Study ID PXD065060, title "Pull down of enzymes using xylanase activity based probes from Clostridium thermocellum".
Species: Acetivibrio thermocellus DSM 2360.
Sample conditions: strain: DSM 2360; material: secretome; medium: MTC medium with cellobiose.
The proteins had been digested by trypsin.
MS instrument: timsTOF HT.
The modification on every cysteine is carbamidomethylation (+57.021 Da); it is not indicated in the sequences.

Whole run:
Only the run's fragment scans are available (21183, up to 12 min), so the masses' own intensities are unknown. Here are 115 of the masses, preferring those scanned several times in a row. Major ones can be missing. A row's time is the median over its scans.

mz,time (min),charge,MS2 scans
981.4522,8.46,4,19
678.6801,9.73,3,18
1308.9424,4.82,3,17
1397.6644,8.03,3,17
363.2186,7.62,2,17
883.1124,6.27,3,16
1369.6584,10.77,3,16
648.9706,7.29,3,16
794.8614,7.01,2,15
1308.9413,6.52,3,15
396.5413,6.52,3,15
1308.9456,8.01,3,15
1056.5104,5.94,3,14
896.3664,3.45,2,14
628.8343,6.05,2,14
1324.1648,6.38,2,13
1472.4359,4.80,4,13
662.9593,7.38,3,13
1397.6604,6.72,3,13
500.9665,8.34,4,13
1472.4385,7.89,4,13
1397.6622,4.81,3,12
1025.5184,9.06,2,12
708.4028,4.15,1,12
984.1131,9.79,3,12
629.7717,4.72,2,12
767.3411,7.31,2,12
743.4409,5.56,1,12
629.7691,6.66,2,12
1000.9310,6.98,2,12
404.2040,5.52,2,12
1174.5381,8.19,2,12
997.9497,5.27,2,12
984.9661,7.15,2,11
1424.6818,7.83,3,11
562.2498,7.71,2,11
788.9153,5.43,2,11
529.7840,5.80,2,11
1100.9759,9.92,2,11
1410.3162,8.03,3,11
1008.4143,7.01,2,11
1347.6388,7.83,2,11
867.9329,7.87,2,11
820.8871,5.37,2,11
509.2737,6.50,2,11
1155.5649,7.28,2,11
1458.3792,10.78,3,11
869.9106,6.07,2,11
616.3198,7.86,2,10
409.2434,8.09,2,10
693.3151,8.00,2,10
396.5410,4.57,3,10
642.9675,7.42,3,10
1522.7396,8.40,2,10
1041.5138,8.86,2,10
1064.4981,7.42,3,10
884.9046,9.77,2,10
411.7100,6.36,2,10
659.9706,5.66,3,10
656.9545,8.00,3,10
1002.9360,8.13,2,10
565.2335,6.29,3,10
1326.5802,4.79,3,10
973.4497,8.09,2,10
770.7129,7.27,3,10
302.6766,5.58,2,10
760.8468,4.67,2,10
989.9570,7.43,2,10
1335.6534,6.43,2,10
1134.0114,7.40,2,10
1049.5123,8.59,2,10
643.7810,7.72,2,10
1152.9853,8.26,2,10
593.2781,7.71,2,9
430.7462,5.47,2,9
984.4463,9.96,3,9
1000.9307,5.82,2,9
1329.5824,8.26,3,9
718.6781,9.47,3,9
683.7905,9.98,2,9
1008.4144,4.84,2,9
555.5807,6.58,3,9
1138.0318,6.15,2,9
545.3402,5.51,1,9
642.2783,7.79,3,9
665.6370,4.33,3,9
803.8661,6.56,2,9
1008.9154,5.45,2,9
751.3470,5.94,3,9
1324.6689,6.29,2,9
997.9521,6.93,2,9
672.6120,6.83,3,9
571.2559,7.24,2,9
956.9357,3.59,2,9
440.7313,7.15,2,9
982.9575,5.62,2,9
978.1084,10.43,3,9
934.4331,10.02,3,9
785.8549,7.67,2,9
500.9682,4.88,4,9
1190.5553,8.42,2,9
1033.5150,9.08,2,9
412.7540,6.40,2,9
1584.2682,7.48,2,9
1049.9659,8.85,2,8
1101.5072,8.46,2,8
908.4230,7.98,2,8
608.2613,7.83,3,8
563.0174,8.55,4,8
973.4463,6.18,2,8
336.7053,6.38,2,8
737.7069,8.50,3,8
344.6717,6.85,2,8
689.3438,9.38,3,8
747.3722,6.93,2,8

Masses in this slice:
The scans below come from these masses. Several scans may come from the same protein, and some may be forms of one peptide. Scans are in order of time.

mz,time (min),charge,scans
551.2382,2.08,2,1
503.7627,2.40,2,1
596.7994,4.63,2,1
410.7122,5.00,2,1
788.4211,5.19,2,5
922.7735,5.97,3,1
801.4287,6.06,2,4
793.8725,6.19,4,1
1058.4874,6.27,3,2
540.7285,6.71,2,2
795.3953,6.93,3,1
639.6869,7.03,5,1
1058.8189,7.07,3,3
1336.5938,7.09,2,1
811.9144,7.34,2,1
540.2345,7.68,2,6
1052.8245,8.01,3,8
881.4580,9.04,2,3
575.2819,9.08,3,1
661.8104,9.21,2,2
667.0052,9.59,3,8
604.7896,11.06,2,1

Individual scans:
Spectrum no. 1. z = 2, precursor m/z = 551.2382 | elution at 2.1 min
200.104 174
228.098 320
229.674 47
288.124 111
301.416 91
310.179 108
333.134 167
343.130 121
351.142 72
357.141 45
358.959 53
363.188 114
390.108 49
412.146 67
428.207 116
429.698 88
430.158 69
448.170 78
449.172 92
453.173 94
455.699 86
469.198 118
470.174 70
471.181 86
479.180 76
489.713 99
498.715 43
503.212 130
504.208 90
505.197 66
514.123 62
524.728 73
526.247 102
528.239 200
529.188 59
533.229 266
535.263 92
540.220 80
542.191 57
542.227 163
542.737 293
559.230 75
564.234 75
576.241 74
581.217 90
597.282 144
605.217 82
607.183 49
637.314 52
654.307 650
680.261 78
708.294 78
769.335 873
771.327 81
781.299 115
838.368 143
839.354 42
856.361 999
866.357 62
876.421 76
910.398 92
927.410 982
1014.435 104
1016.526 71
Best match: SSASDGAYSEK 99%
Source protein: Beta-xylanase (Cthe_0912, A3DDW7)
Peak labels: y3 at 363.188, y4 at 526.247, y5 at 597.282, y6 at 654.307, y7 at 769.335, y8 at 856.361, y9 at 927.410, y10 at 1014.435, b4 at 333.134, b5 at 448.170, b6 at 505.197, y8-H2O at 838.368, y8-NH3 at 839.354, y9-NH3++ at 455.699, y10-H2O++ at 498.715, b3-H2O at 228.098, b5-H2O at 430.158, prec-H2O++ at 542.227

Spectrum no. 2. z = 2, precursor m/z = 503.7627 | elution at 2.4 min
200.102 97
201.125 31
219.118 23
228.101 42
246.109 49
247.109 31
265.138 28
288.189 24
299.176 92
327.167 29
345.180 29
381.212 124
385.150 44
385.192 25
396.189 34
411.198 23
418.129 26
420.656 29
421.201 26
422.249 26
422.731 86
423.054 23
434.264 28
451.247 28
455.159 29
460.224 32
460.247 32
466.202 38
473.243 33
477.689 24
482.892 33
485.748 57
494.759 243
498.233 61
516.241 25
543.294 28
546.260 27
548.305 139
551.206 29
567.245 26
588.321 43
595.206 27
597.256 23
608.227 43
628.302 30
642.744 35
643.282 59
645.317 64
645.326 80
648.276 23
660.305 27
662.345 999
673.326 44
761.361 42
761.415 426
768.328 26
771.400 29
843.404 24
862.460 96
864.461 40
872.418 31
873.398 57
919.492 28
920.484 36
Best match: SGTVNNSSIK 99%
Source protein: Beta-xylanase (Cthe_0912, A3DDW7)
Peak labels: y4 at 434.264, y5 at 548.305, y6 at 662.345, y7 at 761.415, y7++ at 381.212, y8 at 862.460, y9 at 919.492, y9++ at 460.247, b3 at 246.109, b4 at 345.180, b7 at 660.305, y6-NH3 at 645.317, y8-H2O++ at 422.731, y9-H2O++ at 451.247, b3-H2O at 228.101, b4-H2O at 327.167, prec-H2O++ at 494.759, int(TV) at 201.125

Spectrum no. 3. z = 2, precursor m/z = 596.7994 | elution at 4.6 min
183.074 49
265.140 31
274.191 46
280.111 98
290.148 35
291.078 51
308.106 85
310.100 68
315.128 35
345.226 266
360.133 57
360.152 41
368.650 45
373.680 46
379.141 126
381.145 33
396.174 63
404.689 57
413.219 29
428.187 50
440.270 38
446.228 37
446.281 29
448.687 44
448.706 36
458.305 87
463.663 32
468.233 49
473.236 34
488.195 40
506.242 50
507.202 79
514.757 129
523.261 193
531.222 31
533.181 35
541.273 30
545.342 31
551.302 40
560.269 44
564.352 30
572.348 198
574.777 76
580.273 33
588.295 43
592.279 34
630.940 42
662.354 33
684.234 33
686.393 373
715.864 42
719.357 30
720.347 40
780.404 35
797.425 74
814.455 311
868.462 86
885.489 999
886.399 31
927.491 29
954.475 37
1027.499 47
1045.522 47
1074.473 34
Best match: FCAQNNIAVR 99%
Source protein: Beta-xylanase (Cthe_0912, A3DDW7)
Peak labels: y2 at 274.191, y3 at 345.226, y4 at 458.305, y5 at 572.348, y6 at 686.393, y7 at 814.455, y8 at 885.489, y9 at 1045.522, y9++ at 523.261, b2 at 308.106, b3 at 379.141, b4 at 507.202, y7-NH3 at 797.425, y8-NH3 at 868.462, y9-NH3++ at 514.757, a2 at 280.111, prec-NH3++ at 588.295, int(CAQ) at 360.133, int(AQNN) at 428.187

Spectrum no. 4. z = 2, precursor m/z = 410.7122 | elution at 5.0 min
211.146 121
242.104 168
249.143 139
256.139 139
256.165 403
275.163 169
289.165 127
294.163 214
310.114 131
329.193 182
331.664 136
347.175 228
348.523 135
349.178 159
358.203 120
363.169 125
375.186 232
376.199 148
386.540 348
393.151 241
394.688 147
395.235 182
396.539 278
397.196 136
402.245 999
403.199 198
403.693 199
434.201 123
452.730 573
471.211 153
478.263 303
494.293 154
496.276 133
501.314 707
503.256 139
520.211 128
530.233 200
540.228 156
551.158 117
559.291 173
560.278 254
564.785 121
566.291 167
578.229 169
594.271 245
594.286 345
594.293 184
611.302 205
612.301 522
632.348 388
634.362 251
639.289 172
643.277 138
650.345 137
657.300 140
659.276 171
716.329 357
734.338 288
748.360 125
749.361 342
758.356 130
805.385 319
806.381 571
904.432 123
Best match: GMMVINR 90%
Source protein: Beta-xylanase (Cthe_0912, A3DDW7)
Peak labels: y2 at 289.165, y3 at 402.245, y4 at 501.314, y5 at 632.348

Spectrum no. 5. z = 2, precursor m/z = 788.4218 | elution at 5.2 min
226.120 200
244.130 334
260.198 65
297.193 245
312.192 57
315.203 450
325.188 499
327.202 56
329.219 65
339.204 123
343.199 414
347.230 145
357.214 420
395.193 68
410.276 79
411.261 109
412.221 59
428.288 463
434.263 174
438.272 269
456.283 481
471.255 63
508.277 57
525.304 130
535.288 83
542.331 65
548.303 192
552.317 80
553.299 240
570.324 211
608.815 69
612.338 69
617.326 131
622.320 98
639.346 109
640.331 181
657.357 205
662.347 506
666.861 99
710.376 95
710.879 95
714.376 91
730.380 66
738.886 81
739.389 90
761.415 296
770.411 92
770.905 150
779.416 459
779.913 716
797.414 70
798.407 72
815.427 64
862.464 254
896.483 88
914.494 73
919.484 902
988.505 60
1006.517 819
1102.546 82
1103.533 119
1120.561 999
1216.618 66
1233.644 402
Against scan 2, this peptide measures about 569.32 Da heavier. The peaks in common include that scan's y4, y5, y6, y7, y8 and y9. Shifted by that mass: scan 2's b3 to 815.427 (b9 here), b4 to 914.494 (b10 here).
Best match: VGSVLNSGTVNNSSIK 99%
Source protein: Beta-xylanase (Cthe_0912, A3DDW7)
Peak labels: y2 at 260.198, y3 at 347.230, y4 at 434.263, y5 at 548.303, y6 at 662.347, y7 at 761.415, y8 at 862.464, y9 at 919.484, y10 at 1006.517, y11 at 1120.561, y12 at 1233.644, y12++ at 617.326, y13++ at 666.861, y14++ at 710.376, y15++ at 738.886, b3 at 244.130, b4 at 343.199, b5 at 456.283, b6 at 570.324, b7 at 657.357, b8 at 714.376, b9 at 815.427, b10 at 914.494, y3-H2O at 329.219, y10-H2O at 988.505, y11-H2O at 1102.546, y11-NH3 at 1103.533, y12-NH3 at 1216.618, y12-NH3++ at 608.815, y15-NH3++ at 730.380, b3-H2O at 226.120, b4-H2O at 325.188, b5-H2O at 438.272, b6-H2O at 552.317, b6-NH3 at 553.299, b7-H2O at 639.346, b7-NH3 at 640.331, b9-H2O at 797.414, b9-NH3 at 798.407, b10-H2O at 896.483, a4 at 315.203, a5 at 428.288, a6 at 542.331, prec-H2O++ at 779.416, prec-NH3++ at 779.913, int(VLN) at 327.202, int(GSVL) at 357.214, y14++ 13C at 710.879, y15++ 13C at 739.389

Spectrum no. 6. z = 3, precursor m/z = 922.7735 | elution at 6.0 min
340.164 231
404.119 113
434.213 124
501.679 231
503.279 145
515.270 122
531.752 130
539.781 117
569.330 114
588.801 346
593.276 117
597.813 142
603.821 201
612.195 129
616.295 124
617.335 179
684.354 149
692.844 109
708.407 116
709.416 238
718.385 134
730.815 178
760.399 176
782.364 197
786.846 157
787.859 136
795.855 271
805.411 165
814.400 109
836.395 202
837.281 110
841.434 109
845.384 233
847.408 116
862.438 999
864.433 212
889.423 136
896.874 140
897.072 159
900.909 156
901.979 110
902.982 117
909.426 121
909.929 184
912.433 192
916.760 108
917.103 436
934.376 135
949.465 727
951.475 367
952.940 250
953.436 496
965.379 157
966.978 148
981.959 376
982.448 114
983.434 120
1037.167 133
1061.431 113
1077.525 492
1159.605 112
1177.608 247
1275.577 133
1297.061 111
Best match: SITCENEMKPDATLVQSGSTNTNIR 90%
Source protein: Beta-xylanase (Cthe_0912, A3DDW7)
Peak labels: y5 at 617.335, y6 at 718.385, y7 at 805.411, y8 at 862.438, y9 at 949.465, y10 at 1077.525, y11++ at 588.801, y18++ at 966.978, b8 at 965.379, b14++ at 795.855, b15++ at 845.384, b16++ at 909.426, b17++ at 952.940, b13-NH3++ at 730.815, b14-H2O++ at 786.846, b15-H2O++ at 836.395, b16-NH3++ at 900.909, prec-H2O+++ at 916.760, prec-NH3+++ at 917.103, int(CEN) at 404.119, b16++ 13C at 909.929, b17++ 13C at 953.436

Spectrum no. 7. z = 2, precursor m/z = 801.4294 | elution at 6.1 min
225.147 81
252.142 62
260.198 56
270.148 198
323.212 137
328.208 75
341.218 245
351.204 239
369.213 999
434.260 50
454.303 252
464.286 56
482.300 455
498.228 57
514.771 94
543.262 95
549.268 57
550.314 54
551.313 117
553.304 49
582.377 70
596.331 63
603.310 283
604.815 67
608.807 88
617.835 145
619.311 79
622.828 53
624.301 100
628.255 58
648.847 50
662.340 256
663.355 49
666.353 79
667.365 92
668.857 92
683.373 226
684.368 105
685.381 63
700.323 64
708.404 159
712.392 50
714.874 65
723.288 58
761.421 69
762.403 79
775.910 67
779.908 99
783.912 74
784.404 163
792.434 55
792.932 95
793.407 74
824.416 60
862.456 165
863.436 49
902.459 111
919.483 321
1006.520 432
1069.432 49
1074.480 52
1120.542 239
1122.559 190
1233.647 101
Compared with scan 5, the neutral mass is about 26.02 Da heavier. Shared peaks include that scan's y4, y6, y7, y8, y9, y10, y11 and y12. Shifted by that mass: scan 5's b3 to 270.148, b4 to 369.213, b5 to 482.300, b6 to 596.331, b7 to 683.373.
Best match: [Delta:H(2)C(2)]-VGSVLNSGTVNNSSIK 90%
Source protein: Beta-xylanase (Cthe_0912, A3DDW7)
Peak labels: y2 at 260.198, y4 at 434.260, y6 at 662.340, y7 at 761.421, y8 at 862.456, y9 at 919.483, y10 at 1006.520, y11 at 1120.542, y12 at 1233.647, b3 at 270.148, b4 at 369.213, b5 at 482.300, b6 at 596.331, b7 at 683.373, y9-NH3 at 902.459, y12-NH3++ at 608.807, b4-H2O at 351.204, b5-H2O at 464.286, b7-NH3 at 666.353, b9-NH3 at 824.416, a4 at 341.218, a5 at 454.303, prec-H2O++ at 792.434, prec-H2O++ 13C at 792.932

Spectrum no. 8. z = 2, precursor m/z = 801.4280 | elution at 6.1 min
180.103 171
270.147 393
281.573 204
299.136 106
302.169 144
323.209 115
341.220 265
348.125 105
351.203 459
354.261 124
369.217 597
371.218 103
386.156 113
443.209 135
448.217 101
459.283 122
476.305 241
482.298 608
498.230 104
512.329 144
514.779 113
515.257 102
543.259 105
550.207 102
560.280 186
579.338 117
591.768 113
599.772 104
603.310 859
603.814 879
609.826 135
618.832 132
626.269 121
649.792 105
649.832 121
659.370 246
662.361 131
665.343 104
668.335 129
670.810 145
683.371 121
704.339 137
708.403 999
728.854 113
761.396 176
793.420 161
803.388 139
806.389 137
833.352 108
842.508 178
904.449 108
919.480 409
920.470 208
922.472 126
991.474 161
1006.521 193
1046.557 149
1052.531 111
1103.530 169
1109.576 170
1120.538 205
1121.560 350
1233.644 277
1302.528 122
Best match: [Delta:H(2)C(2)]-VGSVLNSGTVNNSSIK 40%
Source protein: Beta-xylanase (Cthe_0912, A3DDW7), if the peptide is right
Peak labels: y9 at 919.480, y10 at 1006.521, y11 at 1120.538, y12 at 1233.644, b3 at 270.147, b4 at 369.217, b5 at 482.298, b7 at 683.371, y11-NH3 at 1103.530, b4-H2O at 351.203, a4 at 341.220

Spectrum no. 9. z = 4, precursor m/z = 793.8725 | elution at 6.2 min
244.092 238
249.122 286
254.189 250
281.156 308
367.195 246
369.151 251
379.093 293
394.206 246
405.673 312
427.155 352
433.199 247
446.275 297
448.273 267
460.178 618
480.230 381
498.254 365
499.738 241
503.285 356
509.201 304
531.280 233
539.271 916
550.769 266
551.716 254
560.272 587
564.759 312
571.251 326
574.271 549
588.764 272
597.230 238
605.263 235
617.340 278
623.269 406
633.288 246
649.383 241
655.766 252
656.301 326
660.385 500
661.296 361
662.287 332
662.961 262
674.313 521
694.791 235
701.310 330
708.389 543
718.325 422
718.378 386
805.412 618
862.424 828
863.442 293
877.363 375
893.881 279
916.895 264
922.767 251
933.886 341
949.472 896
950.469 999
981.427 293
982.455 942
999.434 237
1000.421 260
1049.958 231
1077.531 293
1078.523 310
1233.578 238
Compared with scan 6, this peptide measures about 406.16 Da heavier. The peaks in common include scan 6's y5, y6, y7, y8, y9 and y10.
Best match: EFNSITCENEM[Oxidation]KPDATLVQSGSTNTNIR 90%
Source protein: Beta-xylanase (Cthe_0912, A3DDW7)
Peak labels: y4 at 503.285, y5 at 617.340, y6 at 718.378, y7 at 805.412, y8 at 862.424, y9 at 949.472, y10 at 1077.531, y10++ at 539.271, y7-H2O++ at 394.206, b4-H2O at 460.178, b6-H2O at 674.313, b16-NH3++ at 933.886, a2 at 249.122, int(PDATL) at 498.254, y9 13C at 950.469

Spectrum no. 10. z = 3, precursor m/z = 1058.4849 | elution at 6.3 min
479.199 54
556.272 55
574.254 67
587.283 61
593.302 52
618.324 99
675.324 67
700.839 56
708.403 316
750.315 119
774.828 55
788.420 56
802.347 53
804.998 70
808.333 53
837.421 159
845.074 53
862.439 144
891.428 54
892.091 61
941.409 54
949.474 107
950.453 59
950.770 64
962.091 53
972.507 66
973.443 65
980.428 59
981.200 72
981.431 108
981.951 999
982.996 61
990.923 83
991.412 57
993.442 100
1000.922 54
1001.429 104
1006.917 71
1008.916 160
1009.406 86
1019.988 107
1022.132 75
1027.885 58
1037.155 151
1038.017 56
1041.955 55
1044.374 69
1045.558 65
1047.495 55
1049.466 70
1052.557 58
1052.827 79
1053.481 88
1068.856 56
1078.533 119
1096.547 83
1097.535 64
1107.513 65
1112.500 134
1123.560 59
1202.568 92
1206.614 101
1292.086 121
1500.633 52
Best match: EFN[Deamidated]SITCENEM[Oxidation]KPDATLVQSGSTNTNIR 15% or EFNSITCEN[Deamidated]EM[Oxidation]KPDATLVQSGSTNTNIR 10% or EFNSITCENEM[Oxidation]KPDATLVQSGSTNTNIR at M+1 10% or EFNSITCENEM[Oxidation]KPDATLVQ[Deamidated]SGSTNTNIR 5%
Source protein: Beta-xylanase (Cthe_0912, A3DDW7), if the peptide is right
Peak labels under the best match: y8 at 862.439, y9 at 949.474, y16++ at 837.421, y20++ at 1096.547, b5-H2O at 574.254, b17-NH3++ at 990.923, prec-CH4SO+++ at 1037.155, prec-NH3+++ at 1052.827

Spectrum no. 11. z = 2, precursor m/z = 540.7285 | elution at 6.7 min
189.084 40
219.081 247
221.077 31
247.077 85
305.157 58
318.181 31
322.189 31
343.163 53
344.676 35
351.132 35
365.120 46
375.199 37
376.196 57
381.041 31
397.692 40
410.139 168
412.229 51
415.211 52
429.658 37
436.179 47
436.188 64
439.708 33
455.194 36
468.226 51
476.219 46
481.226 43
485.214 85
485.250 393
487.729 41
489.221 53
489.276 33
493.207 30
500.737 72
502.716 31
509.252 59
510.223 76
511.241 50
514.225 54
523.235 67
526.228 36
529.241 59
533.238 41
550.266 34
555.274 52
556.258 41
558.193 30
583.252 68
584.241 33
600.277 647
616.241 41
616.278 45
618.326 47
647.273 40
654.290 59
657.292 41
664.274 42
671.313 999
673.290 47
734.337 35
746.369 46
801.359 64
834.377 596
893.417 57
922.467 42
Best match: DMYAN[Deamidated]YFR 99%
Source protein: Beta-xylanase (Cthe_0912, A3DDW7)
Peak labels: y2 at 322.189, y3 at 485.250, y4 at 600.277, y5 at 671.313, y6 at 834.377, b2 at 247.077, b3 at 410.139, y2-NH3 at 305.157, y3-NH3 at 468.226, y4-NH3 at 583.252, y5-NH3 at 654.290, a2 at 219.081

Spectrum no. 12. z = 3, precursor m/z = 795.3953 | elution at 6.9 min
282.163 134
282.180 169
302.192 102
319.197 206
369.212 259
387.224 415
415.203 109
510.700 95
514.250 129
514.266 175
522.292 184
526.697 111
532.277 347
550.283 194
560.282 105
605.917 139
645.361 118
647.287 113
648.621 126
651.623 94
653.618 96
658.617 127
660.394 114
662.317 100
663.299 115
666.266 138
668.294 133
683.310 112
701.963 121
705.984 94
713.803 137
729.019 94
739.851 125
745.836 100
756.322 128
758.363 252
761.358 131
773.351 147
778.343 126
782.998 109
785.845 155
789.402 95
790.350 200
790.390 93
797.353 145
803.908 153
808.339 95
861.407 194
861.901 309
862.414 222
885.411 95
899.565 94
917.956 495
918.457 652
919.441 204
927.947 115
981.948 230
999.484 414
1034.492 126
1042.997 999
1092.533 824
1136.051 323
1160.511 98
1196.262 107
Best match: LSVSYLDSETEEENKEVIATK 90%
Source protein: Beta-xylanase (Cthe_0912, A3DDW7)
Peak labels: y3 at 319.197, y6 at 660.394, y15++ at 861.407, y16++ at 917.956, y17++ at 999.484, y18++ at 1042.997, y19++ at 1092.533, y20++ at 1136.051, b4 at 387.224, b5 at 550.283, y18-NH3++ at 1034.492, b3-H2O at 282.180, b4-H2O at 369.212, b5-H2O at 532.277, b6-H2O at 645.361, a5 at 522.292, prec-H2O+++ at 789.402, y15++ 13C at 861.901, y16++ 13C at 918.457

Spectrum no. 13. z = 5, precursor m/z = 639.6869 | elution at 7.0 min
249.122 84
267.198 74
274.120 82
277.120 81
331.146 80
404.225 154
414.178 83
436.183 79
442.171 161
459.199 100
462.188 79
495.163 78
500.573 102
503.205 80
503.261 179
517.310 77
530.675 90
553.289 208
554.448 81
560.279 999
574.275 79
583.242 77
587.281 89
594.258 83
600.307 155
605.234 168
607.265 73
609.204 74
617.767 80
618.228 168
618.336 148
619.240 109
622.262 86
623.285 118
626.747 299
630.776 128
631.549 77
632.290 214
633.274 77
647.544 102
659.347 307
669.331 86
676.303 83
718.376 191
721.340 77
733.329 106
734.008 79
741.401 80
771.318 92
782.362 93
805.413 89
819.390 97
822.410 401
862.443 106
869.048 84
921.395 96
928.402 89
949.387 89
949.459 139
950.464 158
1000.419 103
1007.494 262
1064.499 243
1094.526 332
Best match: EFNSITCENEMKPDATLVQSGSTNTNIR, carrying a calcium ion in place of two protons (+37.947 Da) at an undetermined site 40%
Source protein: Beta-xylanase (Cthe_0912, A3DDW7), if the peptide is right
Peak labels: y6 at 718.376, y7 at 805.413, y8 at 862.443, y9 at 949.459, b2 at 277.120, y5-NH3 at 600.307, a2 at 249.122, y9 13C at 950.464

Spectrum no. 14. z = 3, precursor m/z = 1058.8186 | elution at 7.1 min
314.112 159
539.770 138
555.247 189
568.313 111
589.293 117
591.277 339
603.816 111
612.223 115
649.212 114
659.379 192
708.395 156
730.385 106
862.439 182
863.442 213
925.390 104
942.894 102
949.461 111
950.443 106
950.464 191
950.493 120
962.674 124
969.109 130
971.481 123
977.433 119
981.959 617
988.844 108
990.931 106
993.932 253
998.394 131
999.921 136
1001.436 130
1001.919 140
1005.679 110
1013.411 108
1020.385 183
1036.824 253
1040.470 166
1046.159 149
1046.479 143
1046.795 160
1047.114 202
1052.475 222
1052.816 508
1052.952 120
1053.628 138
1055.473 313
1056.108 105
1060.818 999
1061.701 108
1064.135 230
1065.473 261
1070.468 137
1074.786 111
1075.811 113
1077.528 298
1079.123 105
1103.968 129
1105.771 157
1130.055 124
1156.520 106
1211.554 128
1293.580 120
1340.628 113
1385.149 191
Best match: EFNSITCEN[Deamidated]EM[Oxidation]KPDATLVQSGSTNTNIR at M+1 40% or EFN[Deamidated]SITCENEM[Oxidation]KPDATLVQSGSTNTNIR at M+1 15%
Source protein: Beta-xylanase (Cthe_0912, A3DDW7), if the peptide is right
Peak labels under the best match: y8 at 862.439, y9 at 949.461, y10 at 1077.528, b5 at 591.277, b16++ at 942.894, b20++ at 1156.520, b17-NH3++ at 990.931, b19-H2O++ at 1103.968, prec-H2O+++ at 1052.475, prec-NH3+++ at 1052.816, y8 13C at 863.442, y9 13C at 950.464

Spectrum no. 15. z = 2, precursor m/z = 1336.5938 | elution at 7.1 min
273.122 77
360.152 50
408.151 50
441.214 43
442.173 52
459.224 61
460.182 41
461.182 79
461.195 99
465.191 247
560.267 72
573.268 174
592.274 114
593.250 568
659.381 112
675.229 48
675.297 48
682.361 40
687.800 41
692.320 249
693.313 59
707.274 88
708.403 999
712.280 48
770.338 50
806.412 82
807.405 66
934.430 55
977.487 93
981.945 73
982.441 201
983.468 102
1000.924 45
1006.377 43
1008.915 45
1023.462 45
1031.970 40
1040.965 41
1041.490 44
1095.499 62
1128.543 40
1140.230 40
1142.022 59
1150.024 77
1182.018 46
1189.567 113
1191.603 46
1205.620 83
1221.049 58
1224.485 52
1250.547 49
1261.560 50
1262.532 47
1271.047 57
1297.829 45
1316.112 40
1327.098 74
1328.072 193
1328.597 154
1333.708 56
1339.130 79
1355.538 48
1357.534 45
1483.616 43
Best match: EFNSITCENEMKPDATLVQSGSTN 90%
Source protein: Beta-xylanase (Cthe_0912, A3DDW7)
Peak labels: y5 at 465.191, y6 at 593.250, y10 at 977.487, y12 at 1189.567, b6 at 692.320, b10 at 1224.485, b12 at 1483.616, y4-H2O at 360.152, b4-H2O at 460.182, b5-H2O at 573.268, b6-NH3 at 675.297, b19-H2O++ at 1095.499, b23-H2O++ at 1261.560, prec-NH3++ at 1328.072

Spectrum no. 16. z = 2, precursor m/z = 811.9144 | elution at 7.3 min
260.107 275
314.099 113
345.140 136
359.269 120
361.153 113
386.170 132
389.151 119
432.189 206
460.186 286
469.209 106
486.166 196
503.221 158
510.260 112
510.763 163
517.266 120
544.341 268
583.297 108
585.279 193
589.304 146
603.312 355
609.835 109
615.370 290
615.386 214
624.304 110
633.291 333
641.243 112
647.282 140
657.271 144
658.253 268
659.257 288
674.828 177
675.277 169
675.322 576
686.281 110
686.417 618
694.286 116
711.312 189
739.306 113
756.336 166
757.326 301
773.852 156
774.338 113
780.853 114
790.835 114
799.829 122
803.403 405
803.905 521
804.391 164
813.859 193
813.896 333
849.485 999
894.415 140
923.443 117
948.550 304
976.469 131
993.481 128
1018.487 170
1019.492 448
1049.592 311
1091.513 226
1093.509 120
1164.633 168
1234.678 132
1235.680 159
Best match: GMAEANTVYAANAVLK 99%
Source protein: Beta-xylanase (Cthe_0912, A3DDW7)
Peak labels: y3 at 359.269, y5 at 544.341, y6 at 615.386, y7 at 686.417, y8 at 849.485, y9 at 948.550, y10 at 1049.592, y12 at 1234.678, b3 at 260.107, b4 at 389.151, b5 at 460.186, b7 at 675.277, b8 at 774.338, b7-H2O at 657.271, b7-NH3 at 658.253, b8-H2O at 756.336, b8-NH3 at 757.326, a4 at 361.153, a5 at 432.189, a7 at 647.282, prec-NH3++ at 803.403, int(AEAN) at 386.170, prec-NH3++ 13C at 803.905, y12 13C at 1235.680

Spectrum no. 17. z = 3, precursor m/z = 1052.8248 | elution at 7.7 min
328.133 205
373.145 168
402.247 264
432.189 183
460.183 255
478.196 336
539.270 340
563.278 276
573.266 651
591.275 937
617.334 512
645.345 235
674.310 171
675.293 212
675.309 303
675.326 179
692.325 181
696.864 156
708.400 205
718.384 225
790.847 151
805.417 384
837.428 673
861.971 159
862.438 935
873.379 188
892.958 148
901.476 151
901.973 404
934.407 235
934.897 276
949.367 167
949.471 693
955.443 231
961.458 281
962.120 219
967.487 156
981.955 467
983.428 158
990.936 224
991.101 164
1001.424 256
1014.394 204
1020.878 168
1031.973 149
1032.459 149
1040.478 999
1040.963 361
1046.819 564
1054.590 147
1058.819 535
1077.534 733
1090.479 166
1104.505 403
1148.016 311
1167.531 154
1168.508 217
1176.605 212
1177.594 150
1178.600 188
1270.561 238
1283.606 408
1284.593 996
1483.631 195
Compared with scan 9, the neutral mass is about 16.01 Da lighter. Recurring here: that scan's y5, y6, y7, y8, y9, y10 and y10++.
Best match: EFNSITCENEMKPDATLVQSGSTNTNIR 99%
Source protein: Beta-xylanase (Cthe_0912, A3DDW7)
Peak labels: y3 at 402.247, y5 at 617.334, y6 at 718.384, y7 at 805.417, y8 at 862.438, y9 at 949.471, y10 at 1077.534, y10++ at 539.270, y11 at 1176.605, y12++ at 645.345, y16++ at 837.428, y17++ at 901.476, y23++ at 1283.606, b4 at 478.196, b5 at 591.275, b6 at 692.325, b12 at 1483.631, b13++ at 790.847, b16++ at 934.407, b17++ at 990.936, b18++ at 1040.478, b19++ at 1104.505, b20++ at 1148.016, b23++ at 1270.561, y17-NH3++ at 892.958, b3-H2O at 373.145, b4-H2O at 460.183, b5-H2O at 573.266, b6-H2O at 674.310, b6-NH3 at 675.293, b18-NH3++ at 1031.973, b21-H2O++ at 1167.531, prec-H2O+++ at 1046.819

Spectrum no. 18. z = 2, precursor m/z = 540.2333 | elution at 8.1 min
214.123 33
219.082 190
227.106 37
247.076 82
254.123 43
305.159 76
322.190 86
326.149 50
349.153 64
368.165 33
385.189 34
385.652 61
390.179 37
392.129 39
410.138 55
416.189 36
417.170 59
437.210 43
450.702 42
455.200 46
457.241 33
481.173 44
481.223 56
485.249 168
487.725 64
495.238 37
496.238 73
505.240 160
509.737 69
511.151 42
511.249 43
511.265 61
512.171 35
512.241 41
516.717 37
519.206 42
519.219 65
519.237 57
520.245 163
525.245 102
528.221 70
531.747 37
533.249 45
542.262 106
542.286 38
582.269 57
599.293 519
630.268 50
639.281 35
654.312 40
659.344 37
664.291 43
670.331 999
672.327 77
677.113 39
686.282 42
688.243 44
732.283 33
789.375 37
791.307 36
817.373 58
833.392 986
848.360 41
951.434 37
Compared with scan 11, this peptide measures about 0.99 Da lighter. The peaks in common include scan 11's b2, b3, y2 and y3. Shifted by that mass: scan 11's y4 to 599.293, y5 to 670.331, y6 to 833.392.
Best match: DMYANYFR 99%
Source protein: Beta-xylanase (Cthe_0912, A3DDW7)
Peak labels: y2 at 322.190, y3 at 485.249, y4 at 599.293, y5 at 670.331, y6 at 833.392, b2 at 247.076, b3 at 410.138, b4 at 481.173, y2-NH3 at 305.159, y4-NH3 at 582.269, b3-H2O at 392.129, a2 at 219.082, int(YAN) at 349.153

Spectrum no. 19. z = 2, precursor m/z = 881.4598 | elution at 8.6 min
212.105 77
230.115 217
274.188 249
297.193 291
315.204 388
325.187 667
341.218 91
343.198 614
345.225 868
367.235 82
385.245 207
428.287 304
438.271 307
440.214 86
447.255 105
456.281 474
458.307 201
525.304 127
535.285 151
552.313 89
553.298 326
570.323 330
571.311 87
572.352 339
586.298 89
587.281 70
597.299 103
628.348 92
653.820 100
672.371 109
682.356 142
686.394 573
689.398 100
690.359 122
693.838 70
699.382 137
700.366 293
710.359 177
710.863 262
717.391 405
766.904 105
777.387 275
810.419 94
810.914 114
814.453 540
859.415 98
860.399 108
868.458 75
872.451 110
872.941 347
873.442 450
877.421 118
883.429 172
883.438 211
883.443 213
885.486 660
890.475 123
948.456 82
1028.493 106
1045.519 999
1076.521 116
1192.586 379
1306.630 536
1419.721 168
Against scan 3, this peptide measures about 569.32 Da heavier. The peaks in common include scan 3's y2, y3, y4, y5, y6, y7, y8 and y9. Shifted by that mass: that scan's b2 to 877.421 (b8 here), b3 to 948.456 (b9 here), b4 to 1076.521 (b10 here).
Best match: AASILNFCAQNNIAVR 99%
Source protein: Beta-xylanase (Cthe_0912, A3DDW7)
Peak labels: y2 at 274.188, y3 at 345.225, y4 at 458.307, y5 at 572.352, y6 at 686.394, y7 at 814.453, y8 at 885.486, y9 at 1045.519, y10 at 1192.586, y11 at 1306.630, y11++ at 653.820, y12 at 1419.721, y12++ at 710.359, y13++ at 766.904, y14++ at 810.419, b3 at 230.115, b4 at 343.198, b5 at 456.281, b6 at 570.323, b7 at 717.391, b8 at 877.421, b9 at 948.456, b10 at 1076.521, y8-NH3 at 868.458, y9-NH3 at 1028.493, b3-H2O at 212.105, b4-H2O at 325.187, b5-H2O at 438.271, b6-H2O at 552.313, b6-NH3 at 553.298, b7-H2O at 699.382, b7-NH3 at 700.366, b8-H2O at 859.415, b8-NH3 at 860.399, a4 at 315.204, a5 at 428.287, a7 at 689.398, prec-H2O++ at 872.451, prec-NH3++ at 872.941, int(ILN) at 341.218, int(ASIL) at 385.245, y12++ 13C at 710.863, y14++ 13C at 810.914, prec-NH3++ 13C at 873.442

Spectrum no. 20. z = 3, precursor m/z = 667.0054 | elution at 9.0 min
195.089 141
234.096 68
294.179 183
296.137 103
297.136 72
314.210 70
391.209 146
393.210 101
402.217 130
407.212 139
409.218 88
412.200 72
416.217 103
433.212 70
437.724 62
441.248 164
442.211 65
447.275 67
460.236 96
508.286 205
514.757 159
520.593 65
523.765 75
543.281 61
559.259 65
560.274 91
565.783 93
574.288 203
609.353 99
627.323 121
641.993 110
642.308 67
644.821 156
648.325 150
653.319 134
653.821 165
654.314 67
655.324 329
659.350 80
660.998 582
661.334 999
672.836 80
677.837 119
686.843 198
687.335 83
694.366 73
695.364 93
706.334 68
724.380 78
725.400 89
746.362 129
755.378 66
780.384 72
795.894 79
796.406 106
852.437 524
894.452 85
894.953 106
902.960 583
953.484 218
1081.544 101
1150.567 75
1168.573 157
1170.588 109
Best match: GHTLVWHSQTPQWFFK 99%
Source protein: Beta-xylanase (Cthe_0912, A3DDW7)
Peak labels: y2 at 294.179, y3 at 441.248, y4 at 627.323, y5 at 755.378, y6 at 852.437, y7 at 953.484, y8 at 1081.544, y9 at 1168.573, y10++ at 653.319, y11++ at 746.362, y12++ at 795.894, y14++ at 902.960, b2 at 195.089, b3 at 296.137, b4 at 409.218, b5 at 508.286, b6 at 694.366, b7++ at 416.217, b9++ at 523.765, b10++ at 574.288, b12++ at 686.843, y9-H2O at 1150.567, y14-NH3++ at 894.452, b4-H2O at 391.209, b7-H2O++ at 407.212, b9-H2O++ at 514.757, b12-H2O++ at 677.837, prec-H2O+++ at 660.998, prec-NH3+++ at 661.334, int(PQW) at 412.200, int(PQWFF) at 706.334, y10++ 13C at 653.821, y14-NH3++ 13C at 894.953

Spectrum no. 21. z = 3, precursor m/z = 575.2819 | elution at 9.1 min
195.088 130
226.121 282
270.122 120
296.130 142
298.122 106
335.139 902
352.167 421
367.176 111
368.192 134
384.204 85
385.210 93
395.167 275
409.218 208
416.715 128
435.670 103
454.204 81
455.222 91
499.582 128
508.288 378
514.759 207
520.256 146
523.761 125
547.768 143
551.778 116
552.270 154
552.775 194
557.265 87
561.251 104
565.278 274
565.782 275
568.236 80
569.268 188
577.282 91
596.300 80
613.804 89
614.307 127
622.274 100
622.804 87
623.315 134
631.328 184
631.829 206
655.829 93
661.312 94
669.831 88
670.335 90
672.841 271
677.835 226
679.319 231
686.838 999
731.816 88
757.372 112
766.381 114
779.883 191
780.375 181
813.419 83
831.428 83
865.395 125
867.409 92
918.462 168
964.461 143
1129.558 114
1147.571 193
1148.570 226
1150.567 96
Against scan 20, the neutral mass is about 275.17 Da lighter. The peaks in common include that scan's b2, b3, b4, b5, b9++ and b12++.
Best match: GHTLVWHSQTPQWF 99%
Source protein: Beta-xylanase (Cthe_0912, A3DDW7)
Peak labels: y2 at 352.167, y4 at 577.282, b2 at 195.088, b3 at 296.130, b4 at 409.218, b5 at 508.288, b7 at 831.428, b8 at 918.462, b9++ at 523.761, b10 at 1147.571, b11++ at 622.804, b12++ at 686.838, b13++ at 779.883, b7-H2O at 813.419, b9-H2O++ at 514.759, b10-H2O at 1129.558, b10-H2O++ at 565.278, b10-NH3++ at 565.782, b11-H2O++ at 613.804, b11-NH3++ at 614.307, b12-H2O++ at 677.835, int(PQ) at 226.121, int(HSQT) at 454.204, b10 13C at 1148.570

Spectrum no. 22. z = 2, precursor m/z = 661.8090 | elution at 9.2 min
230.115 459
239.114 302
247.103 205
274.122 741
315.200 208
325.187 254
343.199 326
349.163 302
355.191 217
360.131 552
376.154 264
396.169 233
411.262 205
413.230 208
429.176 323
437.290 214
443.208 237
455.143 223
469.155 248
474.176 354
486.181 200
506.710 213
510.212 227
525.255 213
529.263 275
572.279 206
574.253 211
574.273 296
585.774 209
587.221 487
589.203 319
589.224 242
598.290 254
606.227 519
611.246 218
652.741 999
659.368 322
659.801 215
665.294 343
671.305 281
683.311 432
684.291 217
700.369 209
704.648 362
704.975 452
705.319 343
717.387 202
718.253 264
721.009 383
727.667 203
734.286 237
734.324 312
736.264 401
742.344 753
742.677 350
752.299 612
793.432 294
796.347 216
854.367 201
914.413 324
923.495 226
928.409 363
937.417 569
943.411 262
Relative to scan 19, this peptide measures about 439.30 Da lighter. Recurring here: scan 19's b3, b4 and b7. Moved by the same mass: that scan's y9 to 606.227 (y5 here).
Best match: AASILNFCAQNN 55%
Source protein: Beta-xylanase (Cthe_0912, A3DDW7), if the peptide is right
Peak labels: y2 at 247.103, y5 at 606.227, b3 at 230.115, b4 at 343.199, b7 at 717.387, y4-NH3 at 429.176, y5-NH3 at 589.203, y6-NH3 at 736.264, b4-H2O at 325.187, b7-NH3 at 700.369, a4 at 315.200

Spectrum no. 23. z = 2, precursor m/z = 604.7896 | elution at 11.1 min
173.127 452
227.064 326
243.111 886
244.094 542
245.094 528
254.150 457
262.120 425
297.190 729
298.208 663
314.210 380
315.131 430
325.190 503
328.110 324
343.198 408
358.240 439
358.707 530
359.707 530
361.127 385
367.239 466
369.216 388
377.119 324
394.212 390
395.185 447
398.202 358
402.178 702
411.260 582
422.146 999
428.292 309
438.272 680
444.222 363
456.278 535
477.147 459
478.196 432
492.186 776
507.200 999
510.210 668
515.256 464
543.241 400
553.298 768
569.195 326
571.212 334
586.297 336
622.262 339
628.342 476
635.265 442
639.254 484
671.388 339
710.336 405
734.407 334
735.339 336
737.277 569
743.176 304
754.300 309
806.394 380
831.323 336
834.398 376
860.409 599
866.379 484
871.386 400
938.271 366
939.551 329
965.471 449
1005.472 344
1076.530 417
Compared with scan 19, this peptide measures about 553.34 Da lighter. The peaks in common include that scan's b4, b5 and b10. Shifted by that mass: scan 19's y9 to 492.186 (y4 here), y10 to 639.254 (y5 here), y12 to 866.379 (y7 here).
Best match: AASILNFCAQN 99%
Source protein: Beta-xylanase (Cthe_0912, A3DDW7)
Peak labels: y4 at 492.186, y5 at 639.254, y7 at 866.379, b4 at 343.198, b5 at 456.278, b10 at 1076.530, y2-NH3 at 244.094, y3-NH3 at 315.131, b4-H2O at 325.190, b5-H2O at 438.272, b6-NH3 at 553.298, b8-NH3 at 860.409, int(NFC) at 422.146, int(FCAQ) at 507.200

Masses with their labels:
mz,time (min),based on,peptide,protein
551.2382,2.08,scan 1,SSASDGAYSEK,Beta-xylanase (A3DDW7)
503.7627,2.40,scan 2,SGTVNNSSIK,Beta-xylanase (A3DDW7)
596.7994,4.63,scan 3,FCAQNNIAVR,Beta-xylanase (A3DDW7)
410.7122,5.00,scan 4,GMMVINR,Beta-xylanase (A3DDW7)
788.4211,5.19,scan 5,VGSVLNSGTVNNSSIK,Beta-xylanase (A3DDW7)
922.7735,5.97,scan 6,SITCENEMKPDATLVQSGSTNTNIR,Beta-xylanase (A3DDW7)
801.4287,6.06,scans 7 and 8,[Delta:H(2)C(2)]-VGSVLNSGTVNNSSIK,Beta-xylanase (A3DDW7)
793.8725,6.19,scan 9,EFNSITCENEM[Oxidation]KPDATLVQSGSTNTNIR,Beta-xylanase (A3DDW7)
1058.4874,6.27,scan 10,EFN[Deamidated]SITCENEM[Oxidation]KPDATLVQSGSTNTNIR (only a guess),"Beta-xylanase (A3DDW7), if the peptide is right"
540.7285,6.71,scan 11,DMYAN[Deamidated]YFR,Beta-xylanase (A3DDW7)
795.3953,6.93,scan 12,LSVSYLDSETEEENKEVIATK,Beta-xylanase (A3DDW7)
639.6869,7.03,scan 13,"EFNSITCENEMKPDATLVQSGSTNTNIR plus a calcium ion in place of two protons (+37.947 Da), site not determined (only a guess)","Beta-xylanase (A3DDW7), if the peptide is right"
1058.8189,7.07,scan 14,EFNSITCEN[Deamidated]EM[Oxidation]KPDATLVQSGSTNTNIR at M+1 (only a guess),"Beta-xylanase (A3DDW7), if the peptide is right"
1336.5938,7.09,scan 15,EFNSITCENEMKPDATLVQSGSTN,Beta-xylanase (A3DDW7)
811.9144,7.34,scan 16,GMAEANTVYAANAVLK,Beta-xylanase (A3DDW7)
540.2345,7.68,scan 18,DMYANYFR,Beta-xylanase (A3DDW7)
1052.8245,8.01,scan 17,EFNSITCENEMKPDATLVQSGSTNTNIR,Beta-xylanase (A3DDW7)
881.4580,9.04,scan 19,AASILNFCAQNNIAVR,Beta-xylanase (A3DDW7)
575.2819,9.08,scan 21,GHTLVWHSQTPQWF,Beta-xylanase (A3DDW7)
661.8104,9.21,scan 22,AASILNFCAQNN (uncertain),"Beta-xylanase (A3DDW7), if the peptide is right"
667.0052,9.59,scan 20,GHTLVWHSQTPQWFFK,Beta-xylanase (A3DDW7)
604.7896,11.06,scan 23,AASILNFCAQN,Beta-xylanase (A3DDW7)

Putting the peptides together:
- Scans 1, 2, 3, 4, 5, 6, 7, 9, 11, 12, 15, 16, 17, 18, 19, 20, 21 and 23: 15 peptides of Beta-xylanase (Cthe_0912, A3DDW7). These scans cover residues 70-87, 115-135, 181-220, 226-253 and 259-290 of its 1077 residues. Scans 8, 10, 13, 14 and 22 may belong here too.